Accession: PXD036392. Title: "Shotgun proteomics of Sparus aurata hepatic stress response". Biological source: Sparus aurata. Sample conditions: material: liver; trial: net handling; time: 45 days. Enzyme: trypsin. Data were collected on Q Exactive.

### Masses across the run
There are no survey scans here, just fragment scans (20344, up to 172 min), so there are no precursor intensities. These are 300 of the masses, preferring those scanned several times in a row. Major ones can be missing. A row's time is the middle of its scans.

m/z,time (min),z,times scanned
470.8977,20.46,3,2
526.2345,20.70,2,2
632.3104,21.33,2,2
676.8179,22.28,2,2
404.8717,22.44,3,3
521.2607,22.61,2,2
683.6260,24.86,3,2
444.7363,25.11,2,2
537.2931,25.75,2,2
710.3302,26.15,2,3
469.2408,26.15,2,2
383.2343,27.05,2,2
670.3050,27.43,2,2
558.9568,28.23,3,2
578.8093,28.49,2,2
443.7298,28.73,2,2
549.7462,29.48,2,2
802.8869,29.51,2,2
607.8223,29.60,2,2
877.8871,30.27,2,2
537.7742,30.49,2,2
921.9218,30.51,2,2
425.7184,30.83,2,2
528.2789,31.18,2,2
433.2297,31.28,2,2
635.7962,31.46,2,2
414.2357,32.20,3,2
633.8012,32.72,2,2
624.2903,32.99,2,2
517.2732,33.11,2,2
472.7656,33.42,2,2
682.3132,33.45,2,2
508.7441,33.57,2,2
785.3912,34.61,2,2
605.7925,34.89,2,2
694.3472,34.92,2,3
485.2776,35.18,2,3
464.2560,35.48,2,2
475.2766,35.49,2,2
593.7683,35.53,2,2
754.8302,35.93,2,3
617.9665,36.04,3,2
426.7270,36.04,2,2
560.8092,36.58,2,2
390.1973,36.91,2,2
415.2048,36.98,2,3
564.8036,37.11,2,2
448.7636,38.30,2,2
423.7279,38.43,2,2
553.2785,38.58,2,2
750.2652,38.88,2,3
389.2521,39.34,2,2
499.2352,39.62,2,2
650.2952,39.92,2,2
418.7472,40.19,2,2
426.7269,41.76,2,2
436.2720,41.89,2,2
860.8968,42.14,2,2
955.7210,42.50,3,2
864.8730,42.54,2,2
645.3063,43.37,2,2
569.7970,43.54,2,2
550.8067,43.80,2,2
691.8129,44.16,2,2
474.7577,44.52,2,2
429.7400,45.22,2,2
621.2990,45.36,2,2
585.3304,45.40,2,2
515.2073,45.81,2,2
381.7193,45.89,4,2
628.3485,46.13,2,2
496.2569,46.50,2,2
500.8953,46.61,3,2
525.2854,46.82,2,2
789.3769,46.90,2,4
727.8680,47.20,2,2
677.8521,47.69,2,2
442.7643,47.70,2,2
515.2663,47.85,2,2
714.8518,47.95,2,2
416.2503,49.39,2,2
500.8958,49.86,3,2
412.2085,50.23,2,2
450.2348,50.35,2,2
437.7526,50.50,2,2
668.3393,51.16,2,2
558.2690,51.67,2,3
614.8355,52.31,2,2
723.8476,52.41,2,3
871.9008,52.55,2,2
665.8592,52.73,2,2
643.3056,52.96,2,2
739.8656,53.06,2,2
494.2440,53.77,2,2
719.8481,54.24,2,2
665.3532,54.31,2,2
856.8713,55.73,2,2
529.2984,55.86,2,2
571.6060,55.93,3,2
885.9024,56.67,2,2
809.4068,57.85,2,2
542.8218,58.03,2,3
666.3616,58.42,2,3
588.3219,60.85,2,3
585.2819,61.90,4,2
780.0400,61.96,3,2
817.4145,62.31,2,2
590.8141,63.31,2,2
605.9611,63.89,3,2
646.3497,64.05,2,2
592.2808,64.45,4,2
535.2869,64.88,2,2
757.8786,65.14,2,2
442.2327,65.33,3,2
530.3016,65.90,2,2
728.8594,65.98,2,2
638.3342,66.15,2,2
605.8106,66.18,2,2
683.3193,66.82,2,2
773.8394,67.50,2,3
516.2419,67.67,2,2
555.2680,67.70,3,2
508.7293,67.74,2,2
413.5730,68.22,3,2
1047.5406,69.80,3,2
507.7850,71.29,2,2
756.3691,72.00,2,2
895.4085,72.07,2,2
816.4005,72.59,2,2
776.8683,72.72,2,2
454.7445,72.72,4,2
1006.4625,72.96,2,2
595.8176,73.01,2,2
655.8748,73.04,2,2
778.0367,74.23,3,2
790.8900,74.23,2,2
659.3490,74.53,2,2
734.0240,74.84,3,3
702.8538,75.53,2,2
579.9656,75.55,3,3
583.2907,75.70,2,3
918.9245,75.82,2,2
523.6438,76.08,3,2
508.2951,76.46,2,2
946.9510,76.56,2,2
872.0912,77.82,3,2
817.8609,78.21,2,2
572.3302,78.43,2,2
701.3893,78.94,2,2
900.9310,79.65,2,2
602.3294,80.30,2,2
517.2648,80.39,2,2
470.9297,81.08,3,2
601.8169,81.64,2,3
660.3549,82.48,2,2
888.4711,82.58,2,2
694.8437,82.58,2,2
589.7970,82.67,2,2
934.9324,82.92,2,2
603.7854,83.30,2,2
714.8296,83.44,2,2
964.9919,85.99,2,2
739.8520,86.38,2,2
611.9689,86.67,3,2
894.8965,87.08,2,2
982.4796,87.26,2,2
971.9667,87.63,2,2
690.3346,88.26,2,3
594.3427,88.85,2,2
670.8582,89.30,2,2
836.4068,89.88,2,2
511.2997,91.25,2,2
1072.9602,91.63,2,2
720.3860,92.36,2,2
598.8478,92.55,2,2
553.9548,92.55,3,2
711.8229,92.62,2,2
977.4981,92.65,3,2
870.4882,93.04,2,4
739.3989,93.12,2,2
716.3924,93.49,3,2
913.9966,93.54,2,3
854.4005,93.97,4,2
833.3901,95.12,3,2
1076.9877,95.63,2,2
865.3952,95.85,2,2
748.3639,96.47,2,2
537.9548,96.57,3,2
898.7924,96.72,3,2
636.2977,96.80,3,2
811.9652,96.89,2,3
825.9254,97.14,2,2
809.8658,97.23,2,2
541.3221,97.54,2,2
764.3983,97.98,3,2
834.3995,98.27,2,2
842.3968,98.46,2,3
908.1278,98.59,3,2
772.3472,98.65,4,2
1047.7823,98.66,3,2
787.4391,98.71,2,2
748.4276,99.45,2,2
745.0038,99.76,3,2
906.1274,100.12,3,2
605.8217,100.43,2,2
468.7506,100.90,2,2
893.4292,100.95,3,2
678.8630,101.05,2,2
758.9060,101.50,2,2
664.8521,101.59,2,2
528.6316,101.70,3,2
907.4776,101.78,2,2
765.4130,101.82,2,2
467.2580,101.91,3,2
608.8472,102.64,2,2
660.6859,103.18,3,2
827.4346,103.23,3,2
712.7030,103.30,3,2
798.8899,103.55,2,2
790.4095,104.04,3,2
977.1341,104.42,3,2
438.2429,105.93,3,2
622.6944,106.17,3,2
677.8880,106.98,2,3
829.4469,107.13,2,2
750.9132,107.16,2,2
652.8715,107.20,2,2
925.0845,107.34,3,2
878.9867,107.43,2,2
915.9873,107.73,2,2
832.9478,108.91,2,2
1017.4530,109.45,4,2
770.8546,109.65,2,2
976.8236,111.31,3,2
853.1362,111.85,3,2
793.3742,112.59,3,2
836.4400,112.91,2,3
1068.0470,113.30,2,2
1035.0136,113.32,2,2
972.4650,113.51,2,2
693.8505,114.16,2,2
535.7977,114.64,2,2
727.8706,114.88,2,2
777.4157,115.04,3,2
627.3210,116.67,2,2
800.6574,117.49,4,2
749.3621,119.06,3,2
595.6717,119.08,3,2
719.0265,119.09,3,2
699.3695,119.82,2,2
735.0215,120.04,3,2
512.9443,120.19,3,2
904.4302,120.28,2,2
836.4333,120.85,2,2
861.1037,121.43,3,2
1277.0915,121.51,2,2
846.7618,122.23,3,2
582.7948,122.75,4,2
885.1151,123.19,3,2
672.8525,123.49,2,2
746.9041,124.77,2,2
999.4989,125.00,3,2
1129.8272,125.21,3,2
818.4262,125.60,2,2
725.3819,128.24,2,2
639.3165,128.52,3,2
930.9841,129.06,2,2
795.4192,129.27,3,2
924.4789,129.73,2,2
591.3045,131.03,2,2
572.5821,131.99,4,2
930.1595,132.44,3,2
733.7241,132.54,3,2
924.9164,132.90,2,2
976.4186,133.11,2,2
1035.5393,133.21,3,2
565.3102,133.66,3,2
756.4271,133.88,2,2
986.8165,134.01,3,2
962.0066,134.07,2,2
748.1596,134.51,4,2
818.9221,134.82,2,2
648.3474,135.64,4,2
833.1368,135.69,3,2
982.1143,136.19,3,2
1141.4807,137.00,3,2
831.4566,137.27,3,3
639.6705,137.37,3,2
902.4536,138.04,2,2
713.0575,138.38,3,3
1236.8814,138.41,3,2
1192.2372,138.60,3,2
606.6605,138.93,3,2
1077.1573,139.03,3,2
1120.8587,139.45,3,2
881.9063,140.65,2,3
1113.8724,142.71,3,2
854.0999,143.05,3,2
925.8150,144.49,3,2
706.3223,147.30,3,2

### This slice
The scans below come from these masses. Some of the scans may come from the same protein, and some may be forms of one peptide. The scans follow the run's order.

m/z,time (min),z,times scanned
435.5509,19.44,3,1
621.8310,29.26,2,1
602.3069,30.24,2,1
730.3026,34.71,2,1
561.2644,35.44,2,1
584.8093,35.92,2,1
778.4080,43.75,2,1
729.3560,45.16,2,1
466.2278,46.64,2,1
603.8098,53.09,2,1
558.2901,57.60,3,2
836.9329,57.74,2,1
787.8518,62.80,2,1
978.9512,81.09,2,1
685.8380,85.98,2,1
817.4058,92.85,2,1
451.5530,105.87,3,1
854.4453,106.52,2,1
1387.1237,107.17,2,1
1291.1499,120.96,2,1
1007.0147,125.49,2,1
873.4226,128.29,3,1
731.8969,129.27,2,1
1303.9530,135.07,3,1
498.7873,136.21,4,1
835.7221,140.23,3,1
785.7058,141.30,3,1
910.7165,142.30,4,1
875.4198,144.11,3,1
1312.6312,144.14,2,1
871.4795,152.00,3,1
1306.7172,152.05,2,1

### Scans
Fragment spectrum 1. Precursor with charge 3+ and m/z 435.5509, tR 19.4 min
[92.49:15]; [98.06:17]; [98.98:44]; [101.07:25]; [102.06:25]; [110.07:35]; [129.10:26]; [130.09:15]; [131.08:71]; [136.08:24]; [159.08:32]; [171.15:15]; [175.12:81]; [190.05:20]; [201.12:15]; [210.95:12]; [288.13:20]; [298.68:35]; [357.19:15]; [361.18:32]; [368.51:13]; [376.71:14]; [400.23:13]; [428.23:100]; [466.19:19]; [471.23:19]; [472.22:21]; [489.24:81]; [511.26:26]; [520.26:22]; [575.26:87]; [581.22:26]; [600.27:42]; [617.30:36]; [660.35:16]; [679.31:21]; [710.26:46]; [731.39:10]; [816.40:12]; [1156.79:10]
Match: RAEAM(+15.99)LQQADR - 99%
Source protein: Plastin-3 (PLS3, A0A671X3I5)
Annotated peaks: 101.07 Imm-Q, 102.06 Imm-E, 175.12 y1, 288.13 b5^2, 357.19 b3, 361.18 y3, 400.23 a4, 428.23 b4, 471.23 y4-18, 472.22 y4-17, 489.24 y4, 511.26 b5-64, 575.26 b5, 600.27 y5-17, 617.30 y5, 816.40 b7

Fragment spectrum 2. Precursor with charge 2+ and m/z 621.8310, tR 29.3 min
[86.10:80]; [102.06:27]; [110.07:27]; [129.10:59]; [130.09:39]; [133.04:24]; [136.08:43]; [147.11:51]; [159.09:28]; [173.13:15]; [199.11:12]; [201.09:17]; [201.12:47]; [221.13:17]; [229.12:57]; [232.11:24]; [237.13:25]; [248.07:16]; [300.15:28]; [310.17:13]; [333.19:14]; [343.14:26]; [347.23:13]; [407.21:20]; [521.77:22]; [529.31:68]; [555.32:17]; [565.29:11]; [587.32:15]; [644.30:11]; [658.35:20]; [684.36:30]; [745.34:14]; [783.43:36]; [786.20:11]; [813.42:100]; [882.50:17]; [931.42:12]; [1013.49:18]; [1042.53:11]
Match: ISC(+57.02)VVEHASLK - 99%
Source protein: HLA class II histocompatibility antigen, DRB1-4 beta chain-like (LOC115577687, A0A671TU64)
Annotated peaks: 86.10 Imm-L/I, 102.06 Imm-E, 110.07 Imm-H, 129.10 y1-18, 130.09 y1-17, 133.04 Imm-C(cam), 147.11 y1, 173.13 a2, 201.12 b2, 343.14 b3-18, 347.23 y3, 521.77 y9^2, 555.32 y5, 565.29 y10^2, 684.36 y6, 783.43 y7, 882.50 y8, 1042.53 y9

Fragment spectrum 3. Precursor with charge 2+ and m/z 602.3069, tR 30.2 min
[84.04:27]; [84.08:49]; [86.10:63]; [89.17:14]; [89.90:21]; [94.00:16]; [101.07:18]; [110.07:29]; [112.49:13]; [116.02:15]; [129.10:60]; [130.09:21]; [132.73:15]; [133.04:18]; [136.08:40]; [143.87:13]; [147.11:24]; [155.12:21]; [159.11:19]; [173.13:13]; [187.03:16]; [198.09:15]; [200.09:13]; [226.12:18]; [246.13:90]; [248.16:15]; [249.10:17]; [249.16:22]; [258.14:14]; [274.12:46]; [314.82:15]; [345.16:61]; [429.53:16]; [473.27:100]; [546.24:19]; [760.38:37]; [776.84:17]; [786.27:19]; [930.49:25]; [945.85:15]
Match: C(+57.02)LAVATDPQTK - 99%
Source protein: Protein transport protein Sec31A (SEC31A, A0A671WPR0)
Annotated peaks: 84.04 Imm-Q-17, 84.08 Imm-K-17, 86.10 Imm-L/I, 101.07 Imm-Q, 129.10 y1-18, 130.09 y1-17, 133.04 a1, 147.11 y1, 226.12 int PQ, 246.13 a2, 248.16 y2, 274.12 b2, 345.16 b3, 473.27 y4, 760.38 y7, 930.49 y9

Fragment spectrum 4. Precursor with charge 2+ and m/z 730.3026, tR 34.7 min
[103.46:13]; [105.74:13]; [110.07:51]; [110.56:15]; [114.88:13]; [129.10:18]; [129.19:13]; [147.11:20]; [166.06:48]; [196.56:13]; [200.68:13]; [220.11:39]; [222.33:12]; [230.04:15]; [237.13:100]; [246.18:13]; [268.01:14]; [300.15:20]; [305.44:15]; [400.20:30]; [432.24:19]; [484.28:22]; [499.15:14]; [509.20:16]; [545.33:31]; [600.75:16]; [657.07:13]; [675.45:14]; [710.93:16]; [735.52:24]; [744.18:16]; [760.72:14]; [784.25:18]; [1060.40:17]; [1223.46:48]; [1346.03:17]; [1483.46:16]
Match: VHYYLC(+57.02)DC(+57.02)SDK - 99%
Source protein: Short chain dehydrogenase/reductase family 16C, member 5a (SDR16C5, A0A671UCQ9)
Annotated peaks: 110.07 Imm-H, 129.10 y1-18, 147.11 y1, 237.13 b2, 400.20 b3, 509.20 y4, 784.25 y6, 1060.40 y8, 1223.46 y9

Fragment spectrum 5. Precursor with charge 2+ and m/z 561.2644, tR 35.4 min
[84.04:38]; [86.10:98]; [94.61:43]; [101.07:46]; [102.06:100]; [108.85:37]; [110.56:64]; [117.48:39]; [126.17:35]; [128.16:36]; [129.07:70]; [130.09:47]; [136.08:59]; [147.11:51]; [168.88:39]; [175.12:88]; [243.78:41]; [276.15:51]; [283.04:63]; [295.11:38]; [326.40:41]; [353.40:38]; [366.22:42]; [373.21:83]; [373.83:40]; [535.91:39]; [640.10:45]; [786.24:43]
Match: unidentified

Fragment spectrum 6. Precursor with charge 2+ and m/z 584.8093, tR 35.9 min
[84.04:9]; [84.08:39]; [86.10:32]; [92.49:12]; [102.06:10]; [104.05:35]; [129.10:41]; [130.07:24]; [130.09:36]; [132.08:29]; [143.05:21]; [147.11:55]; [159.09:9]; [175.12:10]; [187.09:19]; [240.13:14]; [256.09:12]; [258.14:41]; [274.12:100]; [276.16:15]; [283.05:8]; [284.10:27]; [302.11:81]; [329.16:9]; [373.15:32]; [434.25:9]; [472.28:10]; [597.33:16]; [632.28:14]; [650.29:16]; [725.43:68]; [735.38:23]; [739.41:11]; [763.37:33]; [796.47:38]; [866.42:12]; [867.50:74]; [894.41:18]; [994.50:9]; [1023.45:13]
Match: DWAAPRPVEK - 99%
Source protein: Aldehyde dehydrogenase (aldh3a2b, A0A671W9Z7)
Annotated peaks: 84.04 Imm-E-18, 84.08 Imm-K-17, 102.06 Imm-E, 129.10 y1-18, 130.09 y1-17, 147.11 y1, 159.09 Imm-W, 240.13 int AAP, 258.14 y2-18, 274.12 a2, 276.16 y2, 284.10 b2-18, 302.11 b2, 373.15 b3, 434.25 y8^2, 472.28 y4, 725.43 y6, 796.47 y7, 867.50 y8
Looks chimeric with: RGDYASLMEK [z=2] - 329.16 b3, 650.29 b6, 763.37 b7, 894.41 b8, 1023.45 b9

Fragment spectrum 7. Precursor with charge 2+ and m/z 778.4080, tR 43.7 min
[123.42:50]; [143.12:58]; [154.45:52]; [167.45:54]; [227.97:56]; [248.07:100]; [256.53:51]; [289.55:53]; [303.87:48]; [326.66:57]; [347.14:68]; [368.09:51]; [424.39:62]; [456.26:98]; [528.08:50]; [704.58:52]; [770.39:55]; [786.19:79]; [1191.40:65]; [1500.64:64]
Match: SC(+57.02)VLNLEQRPSPR - 90%
Source protein: Sulfotransferase (LOC115570925, A0A671VI54)
Annotated peaks: 248.07 b2, 347.14 b3, 456.26 y4

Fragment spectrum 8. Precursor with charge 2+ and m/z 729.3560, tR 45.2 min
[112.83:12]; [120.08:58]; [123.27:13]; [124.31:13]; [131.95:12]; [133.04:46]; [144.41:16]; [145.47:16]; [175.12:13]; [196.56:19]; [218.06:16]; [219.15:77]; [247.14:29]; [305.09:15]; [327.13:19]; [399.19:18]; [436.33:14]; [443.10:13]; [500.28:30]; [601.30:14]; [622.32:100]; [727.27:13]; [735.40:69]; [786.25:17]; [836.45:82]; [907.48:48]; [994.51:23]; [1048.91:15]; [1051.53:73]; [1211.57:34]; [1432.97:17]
Match: VFC(+57.02)GSATLGTTSTR - 99%
Source protein: Perforin 1 (perf1, B2RFS5)
Annotated peaks: 120.08 Imm-F, 133.04 Imm-C(cam), 175.12 y1, 218.06 int C(+57.02)G, 219.15 a2, 247.14 b2, 305.09 int C(+57.02)GS, 622.32 y6, 735.40 y7, 836.45 y8, 907.48 y9, 994.51 y10, 1051.53 y11, 1211.57 y12

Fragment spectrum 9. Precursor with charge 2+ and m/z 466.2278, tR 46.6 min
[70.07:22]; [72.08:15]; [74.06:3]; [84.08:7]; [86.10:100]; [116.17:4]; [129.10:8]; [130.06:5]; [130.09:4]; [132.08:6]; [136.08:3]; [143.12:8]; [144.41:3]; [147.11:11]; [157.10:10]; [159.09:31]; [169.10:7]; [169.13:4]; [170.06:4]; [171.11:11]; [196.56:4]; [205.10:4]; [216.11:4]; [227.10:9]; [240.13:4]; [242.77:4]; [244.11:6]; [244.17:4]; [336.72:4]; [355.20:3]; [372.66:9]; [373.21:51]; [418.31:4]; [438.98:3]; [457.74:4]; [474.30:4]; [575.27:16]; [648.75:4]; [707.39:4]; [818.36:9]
Match: LGWSDPEK - 70%; else none of these - 30%
Source protein: Dicarbonyl/L-xylulose reductase (DCXR, A0A671V8J5), if the peptide is right
Annotated peaks: 70.07 Imm-P, 84.08 Imm-K-17, 86.10 Imm-L/I, 129.10 y1-18, 130.09 y1-17, 143.12 a2, 147.11 y1, 159.09 Imm-W, 171.11 b2, 216.11 int GW-28, 227.10 int PE, 244.11 int GW, 355.20 y3-18, 372.66 y6-17^2, 373.21 y3, 575.27 y5, 818.36 y7

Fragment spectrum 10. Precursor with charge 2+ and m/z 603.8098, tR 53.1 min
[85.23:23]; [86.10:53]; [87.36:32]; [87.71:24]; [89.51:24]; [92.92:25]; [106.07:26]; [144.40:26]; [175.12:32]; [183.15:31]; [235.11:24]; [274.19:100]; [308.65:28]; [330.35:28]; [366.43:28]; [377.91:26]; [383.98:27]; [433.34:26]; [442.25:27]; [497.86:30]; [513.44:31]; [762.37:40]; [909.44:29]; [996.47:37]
Match: IPSFSQTGDVR - 99%
Source protein: Scavenger receptor class B member 2 (SCARB2, A0A671Y1G8)
Annotated peaks: 86.10 Imm-L/I, 175.12 y1, 183.15 a2, 235.11 int SF, 274.19 y2, 762.37 y7, 909.44 y8, 996.47 y9

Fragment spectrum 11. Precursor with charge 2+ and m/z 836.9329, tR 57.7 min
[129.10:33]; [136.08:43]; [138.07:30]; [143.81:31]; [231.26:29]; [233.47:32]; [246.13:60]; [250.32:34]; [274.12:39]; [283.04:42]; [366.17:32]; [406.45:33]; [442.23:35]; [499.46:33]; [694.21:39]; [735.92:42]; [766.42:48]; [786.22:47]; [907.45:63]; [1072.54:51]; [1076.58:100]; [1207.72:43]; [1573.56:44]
Match: C(+57.02)LVSHPVNPPYYVK - 60%; else none of these - 40%
Source protein: Crystallin, lambda 1 (CRYL1, A0A671UE50), if the peptide is right
Annotated peaks: 129.10 y1-18, 136.08 Imm-Y, 246.13 a2, 274.12 b2, 766.42 y6, 907.45 b8, 1076.58 y9

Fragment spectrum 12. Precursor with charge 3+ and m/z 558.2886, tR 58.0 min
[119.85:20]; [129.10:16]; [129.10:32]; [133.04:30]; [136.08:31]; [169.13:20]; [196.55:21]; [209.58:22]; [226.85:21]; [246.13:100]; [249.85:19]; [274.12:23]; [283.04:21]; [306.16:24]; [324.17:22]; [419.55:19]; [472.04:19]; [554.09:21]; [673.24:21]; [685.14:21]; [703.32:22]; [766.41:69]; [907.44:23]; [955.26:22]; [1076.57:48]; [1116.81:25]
Match: C(+57.02)LVSHPVNPPYYVK - 60%; else none of these - 40%
Source protein: Crystallin, lambda 1 (CRYL1, A0A671UE50), if the peptide is right
Annotated peaks: 129.10 y1-18, 133.04 a1, 136.08 Imm-Y, 246.13 a2, 274.12 b2, 306.16 int VSH-18, 324.17 int VSH, 766.41 y6, 907.44 b8, 1076.57 y9

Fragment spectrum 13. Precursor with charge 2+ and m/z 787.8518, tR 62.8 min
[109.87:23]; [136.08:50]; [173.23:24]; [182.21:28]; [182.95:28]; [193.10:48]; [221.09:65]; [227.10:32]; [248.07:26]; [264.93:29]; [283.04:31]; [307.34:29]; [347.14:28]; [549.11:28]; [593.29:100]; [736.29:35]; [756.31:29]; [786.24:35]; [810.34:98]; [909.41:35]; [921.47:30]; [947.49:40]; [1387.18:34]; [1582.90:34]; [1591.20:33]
Match: GYVSC(+57.02)VVGC(+57.02)PYEGK - 90%
Source protein: hydroxymethylglutaryl-CoA lyase (HMGCL, A0A671W7H6)
Annotated peaks: 136.08 Imm-Y, 193.10 a2, 221.09 b2, 248.07 int SC(+57.02), 347.14 int VSC(+57.02), 593.29 y5, 736.29 y6-17, 810.34 y7, 909.41 y8

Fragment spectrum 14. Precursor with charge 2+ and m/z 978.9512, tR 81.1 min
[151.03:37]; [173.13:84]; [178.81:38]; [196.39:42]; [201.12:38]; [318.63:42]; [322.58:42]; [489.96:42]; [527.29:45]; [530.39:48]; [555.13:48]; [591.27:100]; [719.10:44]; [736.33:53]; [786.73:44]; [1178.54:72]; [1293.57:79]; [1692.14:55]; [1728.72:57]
Match: TVSFTQDSNC(+57.02)LLTGGNDK - 60%; else none of these - 40%
Source protein: Serine-threonine kinase receptor-associated protein (STRAP, A0A671V5K3), if the peptide is right
Annotated peaks: 173.13 a2, 201.12 b2, 591.27 y6, 1178.54 y11, 1293.57 y12

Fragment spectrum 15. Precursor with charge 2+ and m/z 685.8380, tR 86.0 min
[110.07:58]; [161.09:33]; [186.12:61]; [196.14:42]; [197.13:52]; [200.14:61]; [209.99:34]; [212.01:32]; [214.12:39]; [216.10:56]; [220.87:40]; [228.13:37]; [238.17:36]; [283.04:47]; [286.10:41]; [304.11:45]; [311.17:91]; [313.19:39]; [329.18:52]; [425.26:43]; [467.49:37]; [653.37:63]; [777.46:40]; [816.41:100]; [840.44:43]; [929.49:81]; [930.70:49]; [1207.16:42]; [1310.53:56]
Match: TSDLDWDLIHR - 90%
Source protein: Peroxisomal multifunctional enzyme type 2 (HSD17B4, A0A671UV56)
Annotated peaks: 110.07 Imm-H, 161.09 a2, 286.10 b3-18, 304.11 b3, 425.26 y3, 653.37 y5

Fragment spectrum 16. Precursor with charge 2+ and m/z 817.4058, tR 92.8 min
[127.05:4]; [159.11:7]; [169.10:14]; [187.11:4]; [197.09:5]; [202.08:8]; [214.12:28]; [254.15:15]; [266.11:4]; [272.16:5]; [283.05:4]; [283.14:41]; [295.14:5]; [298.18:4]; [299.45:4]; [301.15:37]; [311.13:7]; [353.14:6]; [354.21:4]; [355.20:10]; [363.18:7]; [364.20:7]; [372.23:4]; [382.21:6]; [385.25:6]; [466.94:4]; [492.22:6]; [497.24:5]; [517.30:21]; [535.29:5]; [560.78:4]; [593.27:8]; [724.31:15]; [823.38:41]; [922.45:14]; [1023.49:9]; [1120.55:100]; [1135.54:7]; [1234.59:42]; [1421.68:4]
Match: VNSVNPTVVMTEMGR - 99%
Source protein: Dicarbonyl/L-xylulose reductase (DCXR, A0A671V8J5)
Annotated peaks: 159.11 int SV-28, 169.10 int SV-18, 187.11 int SV, 197.09 b2-17, 202.08 int NS, 214.12 b2, 283.14 b3-18, 298.18 int PTV, 301.15 b3, 363.18 y3, 382.21 b4-18, 492.22 y4, 497.24 b5-17, 560.78 y10^2, 593.27 y5, 724.31 y6, 823.38 y7, 922.45 y8, 1023.49 y9, 1120.55 y10, 1234.59 y11

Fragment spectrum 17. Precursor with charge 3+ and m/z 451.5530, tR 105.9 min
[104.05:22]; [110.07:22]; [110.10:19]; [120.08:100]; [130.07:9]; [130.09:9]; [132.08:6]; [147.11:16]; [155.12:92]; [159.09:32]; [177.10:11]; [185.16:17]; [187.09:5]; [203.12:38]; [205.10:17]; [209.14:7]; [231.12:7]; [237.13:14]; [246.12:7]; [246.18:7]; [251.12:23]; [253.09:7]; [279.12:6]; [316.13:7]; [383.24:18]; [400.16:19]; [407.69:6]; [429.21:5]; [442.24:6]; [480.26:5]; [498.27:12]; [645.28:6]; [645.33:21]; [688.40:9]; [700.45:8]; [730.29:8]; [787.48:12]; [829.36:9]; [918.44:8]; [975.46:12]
Match: VMFGSWFDHVK - 99%
Source protein: Sulfotransferase (LOC115570925, A0A671VI54)
Annotated peaks: 104.05 Imm-M, 110.07 Imm-H, 120.08 Imm-F, 130.09 y1-17, 147.11 y1, 159.09 Imm-W, 177.10 int FG-28, 203.12 a2, 205.10 int FG, 209.14 int HV-28, 231.12 b2, 237.13 int HV, 246.18 y2, 251.12 int MF-28, 253.09 int DH, 279.12 int MF, 383.24 y3, 400.16 int FDH, 407.69 y6-17^2, 480.26 y4-18, 498.27 y4, 645.33 y5, 918.44 y7, 975.46 y8

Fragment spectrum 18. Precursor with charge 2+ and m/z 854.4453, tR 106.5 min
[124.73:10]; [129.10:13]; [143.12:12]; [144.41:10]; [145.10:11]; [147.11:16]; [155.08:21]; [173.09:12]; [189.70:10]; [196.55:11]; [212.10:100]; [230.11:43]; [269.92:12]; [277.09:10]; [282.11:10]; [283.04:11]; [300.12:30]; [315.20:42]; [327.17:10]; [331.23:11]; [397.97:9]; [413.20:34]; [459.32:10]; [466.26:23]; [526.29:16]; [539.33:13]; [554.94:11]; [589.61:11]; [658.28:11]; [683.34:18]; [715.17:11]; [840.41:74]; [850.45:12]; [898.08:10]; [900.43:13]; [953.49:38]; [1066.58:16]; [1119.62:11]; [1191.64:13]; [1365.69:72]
Match: ATGLPSDLLGTTDGYVK - 99%
Source protein: Perforin 1 (perf1, B2RFS5)
Annotated peaks: 129.10 y1-18, 145.10 a2, 147.11 y1, 155.08 b2-18, 173.09 b2, 212.10 b3-18, 230.11 b3, 282.11 int PSD-18, 300.12 int PSD, 413.20 int LPSD, 466.26 y4, 526.29 int PSDLL, 683.34 y13^2, 840.41 y8, 953.49 y9, 1066.58 y10, 1365.69 y13

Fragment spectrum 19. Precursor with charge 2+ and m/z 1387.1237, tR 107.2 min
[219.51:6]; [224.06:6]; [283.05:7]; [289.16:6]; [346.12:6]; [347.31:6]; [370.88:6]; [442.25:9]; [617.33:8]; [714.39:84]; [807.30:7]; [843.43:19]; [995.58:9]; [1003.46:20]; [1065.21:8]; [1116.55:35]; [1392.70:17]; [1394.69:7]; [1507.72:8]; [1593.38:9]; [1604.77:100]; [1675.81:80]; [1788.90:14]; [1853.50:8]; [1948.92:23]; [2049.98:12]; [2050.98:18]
Match: YTNC(+57.02)GQTC(+57.02)IAPDYILC(+57.02)EPSIQNR - 99%
Source protein: Aldehyde dehydrogenase (aldh3a2b, A0A671W9Z7)
Annotated peaks: 289.16 y2, 346.12 int C(+57.02)GQ, 617.33 y5, 714.39 y6, 807.30 b7-18, 843.43 y7, 1003.46 y8, 1116.55 y9, 1392.70 y11, 1507.72 y12, 1604.77 y13, 1675.81 y14, 1788.90 y15, 1948.92 y16, 2049.98 y17, 2050.98 y17+i

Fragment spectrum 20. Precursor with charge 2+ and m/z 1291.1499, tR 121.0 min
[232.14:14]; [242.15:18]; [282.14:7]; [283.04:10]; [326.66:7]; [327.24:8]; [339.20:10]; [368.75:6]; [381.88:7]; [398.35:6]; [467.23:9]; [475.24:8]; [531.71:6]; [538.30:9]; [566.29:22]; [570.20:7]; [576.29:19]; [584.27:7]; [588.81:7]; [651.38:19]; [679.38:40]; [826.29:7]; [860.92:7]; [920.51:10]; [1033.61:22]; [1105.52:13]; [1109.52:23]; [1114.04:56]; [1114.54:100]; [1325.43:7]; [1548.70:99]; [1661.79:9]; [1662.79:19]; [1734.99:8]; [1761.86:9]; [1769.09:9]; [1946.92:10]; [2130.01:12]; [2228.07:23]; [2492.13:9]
Match: LGALPPSGQVLPNNNPC(+57.02)YITGWGR - 90%
Source protein: pancreatic elastase (CELA1, A0A671UDQ0)
Annotated peaks: 232.14 y2, 242.15 b3, 282.14 int PPS, 339.20 int GALP, 467.23 int PPSGQ, 475.24 y4, 566.29 int PPSGQV, 576.29 y5, 920.51 b10, 1033.61 b11, 1105.52 y20-17^2, 1109.52 y9, 1114.04 y20^2, 1114.54 y20^2+i, 1548.70 y13, 1661.79 y14, 2130.01 y19

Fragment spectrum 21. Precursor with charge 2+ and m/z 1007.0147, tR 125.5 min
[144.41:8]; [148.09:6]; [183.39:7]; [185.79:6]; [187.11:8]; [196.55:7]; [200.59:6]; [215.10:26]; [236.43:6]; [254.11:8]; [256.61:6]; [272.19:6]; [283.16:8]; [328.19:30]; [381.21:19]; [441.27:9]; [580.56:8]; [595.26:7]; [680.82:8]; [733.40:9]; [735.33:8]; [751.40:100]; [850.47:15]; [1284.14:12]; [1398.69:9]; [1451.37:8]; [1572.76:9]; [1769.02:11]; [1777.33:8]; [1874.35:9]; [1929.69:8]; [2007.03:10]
Match: DVILSSSTSC(+57.02)LVPSSVFSK - 90%
Source protein: Crystallin, lambda 1 (CRYL1, A0A671UE50)
Annotated peaks: 187.11 a2, 215.10 b2, 328.19 b3, 381.21 y3, 441.27 b4, 751.40 y7, 850.47 y8, 1398.69 y13, 1572.76 y15

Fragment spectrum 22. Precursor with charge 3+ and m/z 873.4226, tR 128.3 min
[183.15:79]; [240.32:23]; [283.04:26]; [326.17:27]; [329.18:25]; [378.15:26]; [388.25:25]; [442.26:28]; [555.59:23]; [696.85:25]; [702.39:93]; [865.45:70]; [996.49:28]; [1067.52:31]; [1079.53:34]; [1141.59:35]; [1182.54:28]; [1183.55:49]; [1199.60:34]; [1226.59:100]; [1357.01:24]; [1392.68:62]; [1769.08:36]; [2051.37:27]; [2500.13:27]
Match: RGFEVLYMTEPIDEYC(+57.02)VQQLK - 90%
Source protein: Heat shock protein 90, alpha (cytosolic), class B member 1 (HSP90AB1, A0A671UEE4)
Annotated peaks: 326.17 int PID, 388.25 y3, 696.85 y11^2, 702.39 b6, 865.45 b7, 996.49 b8, 1067.52 y8, 1079.53 b9-18, 1182.54 y9, 1226.59 b10, 1392.68 y11

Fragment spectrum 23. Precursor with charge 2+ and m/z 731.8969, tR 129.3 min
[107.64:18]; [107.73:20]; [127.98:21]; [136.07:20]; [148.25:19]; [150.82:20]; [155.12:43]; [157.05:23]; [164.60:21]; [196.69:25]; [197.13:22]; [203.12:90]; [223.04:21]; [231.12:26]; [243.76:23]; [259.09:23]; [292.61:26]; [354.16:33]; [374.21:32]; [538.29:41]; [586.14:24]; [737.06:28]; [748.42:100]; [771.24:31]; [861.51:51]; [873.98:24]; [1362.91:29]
Match: VMEELLPLYIDK - 90%
Source protein: Aldehyde dehydrogenase (aldh3a2b, A0A671W9Z7)
Annotated peaks: 136.07 Imm-Y, 203.12 a2, 231.12 b2, 374.21 int PLY, 538.29 y4, 748.42 y6, 861.51 y7

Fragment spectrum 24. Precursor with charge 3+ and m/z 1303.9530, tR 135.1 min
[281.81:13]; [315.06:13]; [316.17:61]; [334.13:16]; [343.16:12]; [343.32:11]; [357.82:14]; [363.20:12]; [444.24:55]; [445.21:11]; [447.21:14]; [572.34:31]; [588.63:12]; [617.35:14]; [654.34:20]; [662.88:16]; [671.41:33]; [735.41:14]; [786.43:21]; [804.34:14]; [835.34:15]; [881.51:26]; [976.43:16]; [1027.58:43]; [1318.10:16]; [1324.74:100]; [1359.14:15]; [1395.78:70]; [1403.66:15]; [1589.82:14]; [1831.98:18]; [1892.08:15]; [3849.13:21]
Match: IMAMLEDSTIAVGGENDESDC(+57.02)YIAPTVLQDVKPEAK - 90%
Source protein: Aldehyde dehydrogenase (aldh3a2b, A0A671W9Z7)
Annotated peaks: 316.17 b3, 334.13 int MAM, 343.16 int QDV, 444.24 y4, 445.21 int AMLE, 447.21 b4, 572.34 y5, 654.34 int PTVLQD, 662.88 y12^2, 671.41 y6, 786.43 y7, 1027.58 y9, 1318.10 y24^2, 1324.74 y12, 1359.14 y25-17^2, 1395.78 y13

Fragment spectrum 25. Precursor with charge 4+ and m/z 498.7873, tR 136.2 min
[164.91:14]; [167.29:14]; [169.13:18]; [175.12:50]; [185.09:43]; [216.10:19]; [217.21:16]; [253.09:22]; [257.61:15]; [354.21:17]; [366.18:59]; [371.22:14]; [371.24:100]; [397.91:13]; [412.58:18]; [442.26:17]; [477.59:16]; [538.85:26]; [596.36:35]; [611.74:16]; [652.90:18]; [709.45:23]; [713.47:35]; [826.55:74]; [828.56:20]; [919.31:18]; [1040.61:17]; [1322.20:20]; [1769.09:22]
Match: DPNTFLIDHLLTLKPVR - 99%
Source protein: Eukaryotic translation initiation factor 3 subunit M (EIF3M, A0A671VKU3)
Annotated peaks: 175.12 y1, 185.09 a2, 216.10 int NT, 253.09 int DH, 354.21 y3-17, 366.18 int IDH, 371.24 y3, 397.91 y10^3, 538.85 y9^2, 596.36 y10^2, 652.90 y11^2, 709.45 y12^2, 713.47 y6, 826.55 y7

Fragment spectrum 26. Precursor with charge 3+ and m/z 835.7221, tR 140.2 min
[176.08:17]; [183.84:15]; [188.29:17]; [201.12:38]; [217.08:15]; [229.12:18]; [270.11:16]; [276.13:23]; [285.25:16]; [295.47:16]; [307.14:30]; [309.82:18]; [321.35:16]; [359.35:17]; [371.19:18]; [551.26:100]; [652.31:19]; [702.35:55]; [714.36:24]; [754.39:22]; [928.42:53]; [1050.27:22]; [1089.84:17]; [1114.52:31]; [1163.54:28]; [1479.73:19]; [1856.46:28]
Match: FQESETLSPGDSLSVFETPFC(+57.02)K - 90%
Source protein: omega-amidase (NIT2, A0A671VY50)
Annotated peaks: 270.11 int PGD, 276.13 b2, 307.14 y2, 551.26 y4, 652.31 y5, 928.42 y7, 1114.52 y9

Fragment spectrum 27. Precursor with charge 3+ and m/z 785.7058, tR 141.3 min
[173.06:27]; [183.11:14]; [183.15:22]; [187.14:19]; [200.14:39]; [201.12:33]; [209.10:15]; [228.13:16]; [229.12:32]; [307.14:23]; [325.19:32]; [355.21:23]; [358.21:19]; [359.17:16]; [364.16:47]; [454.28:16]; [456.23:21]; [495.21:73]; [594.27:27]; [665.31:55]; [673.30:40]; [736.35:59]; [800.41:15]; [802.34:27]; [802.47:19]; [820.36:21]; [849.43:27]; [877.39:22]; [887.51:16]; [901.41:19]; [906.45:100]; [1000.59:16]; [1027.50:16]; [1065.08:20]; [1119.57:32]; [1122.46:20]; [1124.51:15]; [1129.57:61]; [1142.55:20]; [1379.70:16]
Match: VEPGSTC(+57.02)AVFGMGGVGLAAVMGC(+57.02)K - 99%
Source protein: Alcohol dehydrogenase 1-like (LOC115566408, A0A671WYC0)
Annotated peaks: 201.12 a2, 229.12 b2, 307.14 y2, 359.17 int AVMG, 364.16 y3, 495.21 y4, 594.27 y5, 665.31 y6, 736.35 y7, 802.34 b8, 849.43 y8, 901.41 b9, 906.45 y9, 1119.57 y12
Looks chimeric with: NLPAVLQQIHLPIVDEQIC(+57.02)R [z=3] - 228.13 b2, 325.19 b3, 820.36 y6, 1129.57 y9, 1379.70 y11

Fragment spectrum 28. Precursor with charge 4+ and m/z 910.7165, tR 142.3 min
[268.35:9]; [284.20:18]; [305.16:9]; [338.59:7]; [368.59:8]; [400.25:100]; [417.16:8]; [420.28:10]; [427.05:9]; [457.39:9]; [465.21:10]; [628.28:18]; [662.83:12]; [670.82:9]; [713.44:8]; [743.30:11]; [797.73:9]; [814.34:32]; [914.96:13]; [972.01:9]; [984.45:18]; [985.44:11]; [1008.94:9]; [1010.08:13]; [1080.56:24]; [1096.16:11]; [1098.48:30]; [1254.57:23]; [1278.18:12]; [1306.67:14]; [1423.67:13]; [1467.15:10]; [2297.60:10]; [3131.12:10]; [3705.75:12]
Match: AFLPAMIANNHGHLVSIASSAGLIGVNGLADYC(+57.02)ASK - 60%; else none of these - 40%
Source protein: Short chain dehydrogenase/reductase family 16C, member 5a (SDR16C5, A0A671UCQ9), if the peptide is right
Annotated peaks: 284.20 int GLI, 465.21 y4, 628.28 y5, 743.30 y6, 814.34 y7, 984.45 y9, 1080.56 b22^2, 1098.48 y10, 1254.57 y12

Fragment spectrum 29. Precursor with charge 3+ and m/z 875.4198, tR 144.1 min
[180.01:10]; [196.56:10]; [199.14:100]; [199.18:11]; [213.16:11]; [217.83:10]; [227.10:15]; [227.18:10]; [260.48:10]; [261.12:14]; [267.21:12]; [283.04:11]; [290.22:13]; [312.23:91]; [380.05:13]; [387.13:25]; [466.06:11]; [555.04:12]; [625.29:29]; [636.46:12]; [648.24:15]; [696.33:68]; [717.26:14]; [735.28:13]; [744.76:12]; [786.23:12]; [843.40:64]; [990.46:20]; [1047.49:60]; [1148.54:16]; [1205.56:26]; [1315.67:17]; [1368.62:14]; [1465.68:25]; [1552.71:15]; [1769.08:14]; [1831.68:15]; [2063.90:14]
Match: VVLLPEC(+57.02)FNSPYGTGFFASYAER - 99%
Source protein: omega-amidase (NIT2, A0A671VY50)
Annotated peaks: 199.14 b2, 199.18 int LL-28, 213.16 int VL, 227.10 int PE, 227.18 int LL, 261.12 y4-17^2, 312.23 b3, 387.13 int PEC(+57.02), 625.29 y5, 696.33 y6, 735.28 int PEC(+57.02)FNS, 843.40 y7, 990.46 y8, 1047.49 y9, 1148.54 y10, 1205.56 y11, 1368.62 y12, 1465.68 y13, 1552.71 y14

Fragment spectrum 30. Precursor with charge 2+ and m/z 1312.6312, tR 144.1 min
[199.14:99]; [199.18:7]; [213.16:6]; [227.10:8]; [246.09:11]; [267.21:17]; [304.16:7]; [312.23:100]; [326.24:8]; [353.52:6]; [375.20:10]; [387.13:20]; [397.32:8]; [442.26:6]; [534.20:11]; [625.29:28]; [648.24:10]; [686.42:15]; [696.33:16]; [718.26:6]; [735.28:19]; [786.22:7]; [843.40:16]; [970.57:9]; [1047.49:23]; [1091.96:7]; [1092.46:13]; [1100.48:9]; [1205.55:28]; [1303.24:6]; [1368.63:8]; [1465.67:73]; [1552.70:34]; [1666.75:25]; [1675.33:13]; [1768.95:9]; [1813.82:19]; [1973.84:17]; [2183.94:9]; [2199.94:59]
The same neutral mass as scan 29, in a different charge state and at about the same time. Recurring here: that scan's y5, y6, y7, y9, y11, y12, y13 and y14.
Match: VVLLPEC(+57.02)FNSPYGTGFFASYAER - 99%
Source protein: omega-amidase (NIT2, A0A671VY50)
Annotated peaks: 199.14 b2, 213.16 int VL, 227.10 int PE, 304.16 y2, 312.23 b3, 326.24 int VLL, 375.20 y3, 387.13 int PEC(+57.02), 534.20 int PEC(+57.02)F, 625.29 y5, 648.24 int PEC(+57.02)FN, 696.33 y6, 735.28 int PEC(+57.02)FNS, 843.40 y7, 1047.49 y9, 1091.96 y19-17^2, 1092.46 y19-17^2+i, 1100.48 y19^2, 1205.55 y11, 1368.63 y12, 1465.67 y13, 1552.70 y14, 1666.75 y15, 1813.82 y16, 1973.84 y17, 2199.94 y19

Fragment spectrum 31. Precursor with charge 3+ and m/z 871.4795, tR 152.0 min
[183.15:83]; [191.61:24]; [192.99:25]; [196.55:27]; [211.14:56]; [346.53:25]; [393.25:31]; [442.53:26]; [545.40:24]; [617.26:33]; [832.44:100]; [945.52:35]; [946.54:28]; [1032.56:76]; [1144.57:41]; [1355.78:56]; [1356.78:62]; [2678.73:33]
Match: VMQEEIFGPLLPILSIGSLDEAIK - 90%
Source protein: Aldehyde dehydrogenase (aldh3a2b, A0A671W9Z7)
Annotated peaks: 183.15 int PL-28, 211.14 int PL, 617.26 b5, 832.44 y8, 945.52 y9, 1032.56 y10, 1144.57 b10, 1355.78 y13, 1356.78 y13+i

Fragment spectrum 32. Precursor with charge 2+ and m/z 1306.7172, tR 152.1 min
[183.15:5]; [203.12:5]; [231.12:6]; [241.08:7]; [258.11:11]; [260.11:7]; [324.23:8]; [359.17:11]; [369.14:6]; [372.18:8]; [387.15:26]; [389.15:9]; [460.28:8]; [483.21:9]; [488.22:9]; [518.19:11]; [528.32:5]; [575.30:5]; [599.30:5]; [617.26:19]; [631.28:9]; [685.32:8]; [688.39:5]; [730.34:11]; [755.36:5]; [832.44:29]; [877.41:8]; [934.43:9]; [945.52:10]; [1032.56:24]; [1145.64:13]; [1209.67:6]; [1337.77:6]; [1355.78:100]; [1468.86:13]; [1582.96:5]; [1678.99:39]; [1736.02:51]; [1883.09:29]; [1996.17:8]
The same neutral mass as scan 31, at another charge and at about the same time. The peaks in common include that scan's b5, y8, y9, y10 and y13.
Match: VMQEEIFGPLLPILSIGSLDEAIK - 99%
Source protein: Aldehyde dehydrogenase (aldh3a2b, A0A671W9Z7)
Annotated peaks: 203.12 a2, 231.12 b2, 258.11 int QE, 260.11 int MQ, 324.23 int PLL, 359.17 b3, 369.14 int QEE-18, 372.18 int EEI, 387.15 int QEE, 389.15 int MQE, 460.28 y4, 488.22 b4, 518.19 int MQEE, 575.30 y5, 617.26 b5, 688.39 y6, 730.34 b6, 832.44 y8, 877.41 b7, 934.43 b8, 945.52 y9, 1032.56 y10, 1145.64 y11, 1337.77 y13-18, 1355.78 y13, 1468.86 y14, 1678.99 y16, 1736.02 y17, 1883.09 y18, 1996.17 y19

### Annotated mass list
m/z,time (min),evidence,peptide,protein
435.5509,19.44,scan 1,RAEAM(+15.99)LQQADR,PLS3
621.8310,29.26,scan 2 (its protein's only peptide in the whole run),ISC(+57.02)VVEHASLK,"HLA class II histocompatibility antigen, DRB1-4 beta chain-like (A0A671TU64) (rests on one peptide)"
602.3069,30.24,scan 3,C(+57.02)LAVATDPQTK,SEC31A
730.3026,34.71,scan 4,VHYYLC(+57.02)DC(+57.02)SDK,SDR16C5
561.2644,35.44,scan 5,unknown,-
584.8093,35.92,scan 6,DWAAPRPVEK,aldh3a2b
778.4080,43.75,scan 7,SC(+57.02)VLNLEQRPSPR,Sulfotransferase (A0A671VI54)
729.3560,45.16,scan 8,VFC(+57.02)GSATLGTTSTR,perf1
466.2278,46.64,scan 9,LGWSDPEK (uncertain),"DCXR, if the peptide is right"
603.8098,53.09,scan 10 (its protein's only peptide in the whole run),IPSFSQTGDVR,SCARB2 (rests on one peptide)
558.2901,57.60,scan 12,C(+57.02)LVSHPVNPPYYVK (uncertain),"CRYL1, if the peptide is right"
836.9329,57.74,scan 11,C(+57.02)LVSHPVNPPYYVK (uncertain),"CRYL1, if the peptide is right"
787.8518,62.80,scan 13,GYVSC(+57.02)VVGC(+57.02)PYEGK,HMGCL
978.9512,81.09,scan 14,TVSFTQDSNC(+57.02)LLTGGNDK (uncertain),"STRAP, if the peptide is right"
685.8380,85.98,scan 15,TSDLDWDLIHR,HSD17B4
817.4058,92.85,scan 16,VNSVNPTVVMTEMGR,DCXR
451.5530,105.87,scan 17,VMFGSWFDHVK,Sulfotransferase (A0A671VI54)
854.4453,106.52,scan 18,ATGLPSDLLGTTDGYVK,perf1
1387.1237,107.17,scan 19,YTNC(+57.02)GQTC(+57.02)IAPDYILC(+57.02)EPSIQNR,aldh3a2b
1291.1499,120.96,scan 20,LGALPPSGQVLPNNNPC(+57.02)YITGWGR,CELA1
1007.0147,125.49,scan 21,DVILSSSTSC(+57.02)LVPSSVFSK,CRYL1
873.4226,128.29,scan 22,RGFEVLYMTEPIDEYC(+57.02)VQQLK,HSP90AB1
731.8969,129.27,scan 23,VMEELLPLYIDK,aldh3a2b
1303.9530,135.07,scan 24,IMAMLEDSTIAVGGENDESDC(+57.02)YIAPTVLQDVKPEAK,aldh3a2b
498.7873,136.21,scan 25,DPNTFLIDHLLTLKPVR,EIF3M
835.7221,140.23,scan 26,FQESETLSPGDSLSVFETPFC(+57.02)K,NIT2
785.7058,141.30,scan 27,VEPGSTC(+57.02)AVFGMGGVGLAAVMGC(+57.02)K,Alcohol dehydrogenase 1-like (A0A671WYC0)
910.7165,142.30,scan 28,AFLPAMIANNHGHLVSIASSAGLIGVNGLADYC(+57.02)ASK (uncertain),"SDR16C5, if the peptide is right"
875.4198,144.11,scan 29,VVLLPEC(+57.02)FNSPYGTGFFASYAER,NIT2
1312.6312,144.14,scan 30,VVLLPEC(+57.02)FNSPYGTGFFASYAER,NIT2
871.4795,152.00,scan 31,VMQEEIFGPLLPILSIGSLDEAIK,aldh3a2b
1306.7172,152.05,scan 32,VMQEEIFGPLLPILSIGSLDEAIK,aldh3a2b

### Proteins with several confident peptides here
- Scans 6, 19, 23, 24, 31 and 32: 5 peptides of Aldehyde dehydrogenase (aldh3a2b, A0A671W9Z7). These scans cover residues 80-89, 149-160, 237-259 and 294-353 of its 507 residues.
- Scans 7 and 17: 2 peptides of Sulfotransferase (LOC115570925, A0A671VI54). These scans cover residues 84-96 and 160-170 of its 309 residues.
- Scans 8 and 18: 2 peptides of Perforin 1 (perf1, B2RFS5). These scans cover residues 29-59 of its 128 residues.
- Scans 26, 29 and 30: 2 peptides of omega-amidase (NIT2, A0A671VY50). These scans cover residues 45-67 and 133-154 of its 286 residues.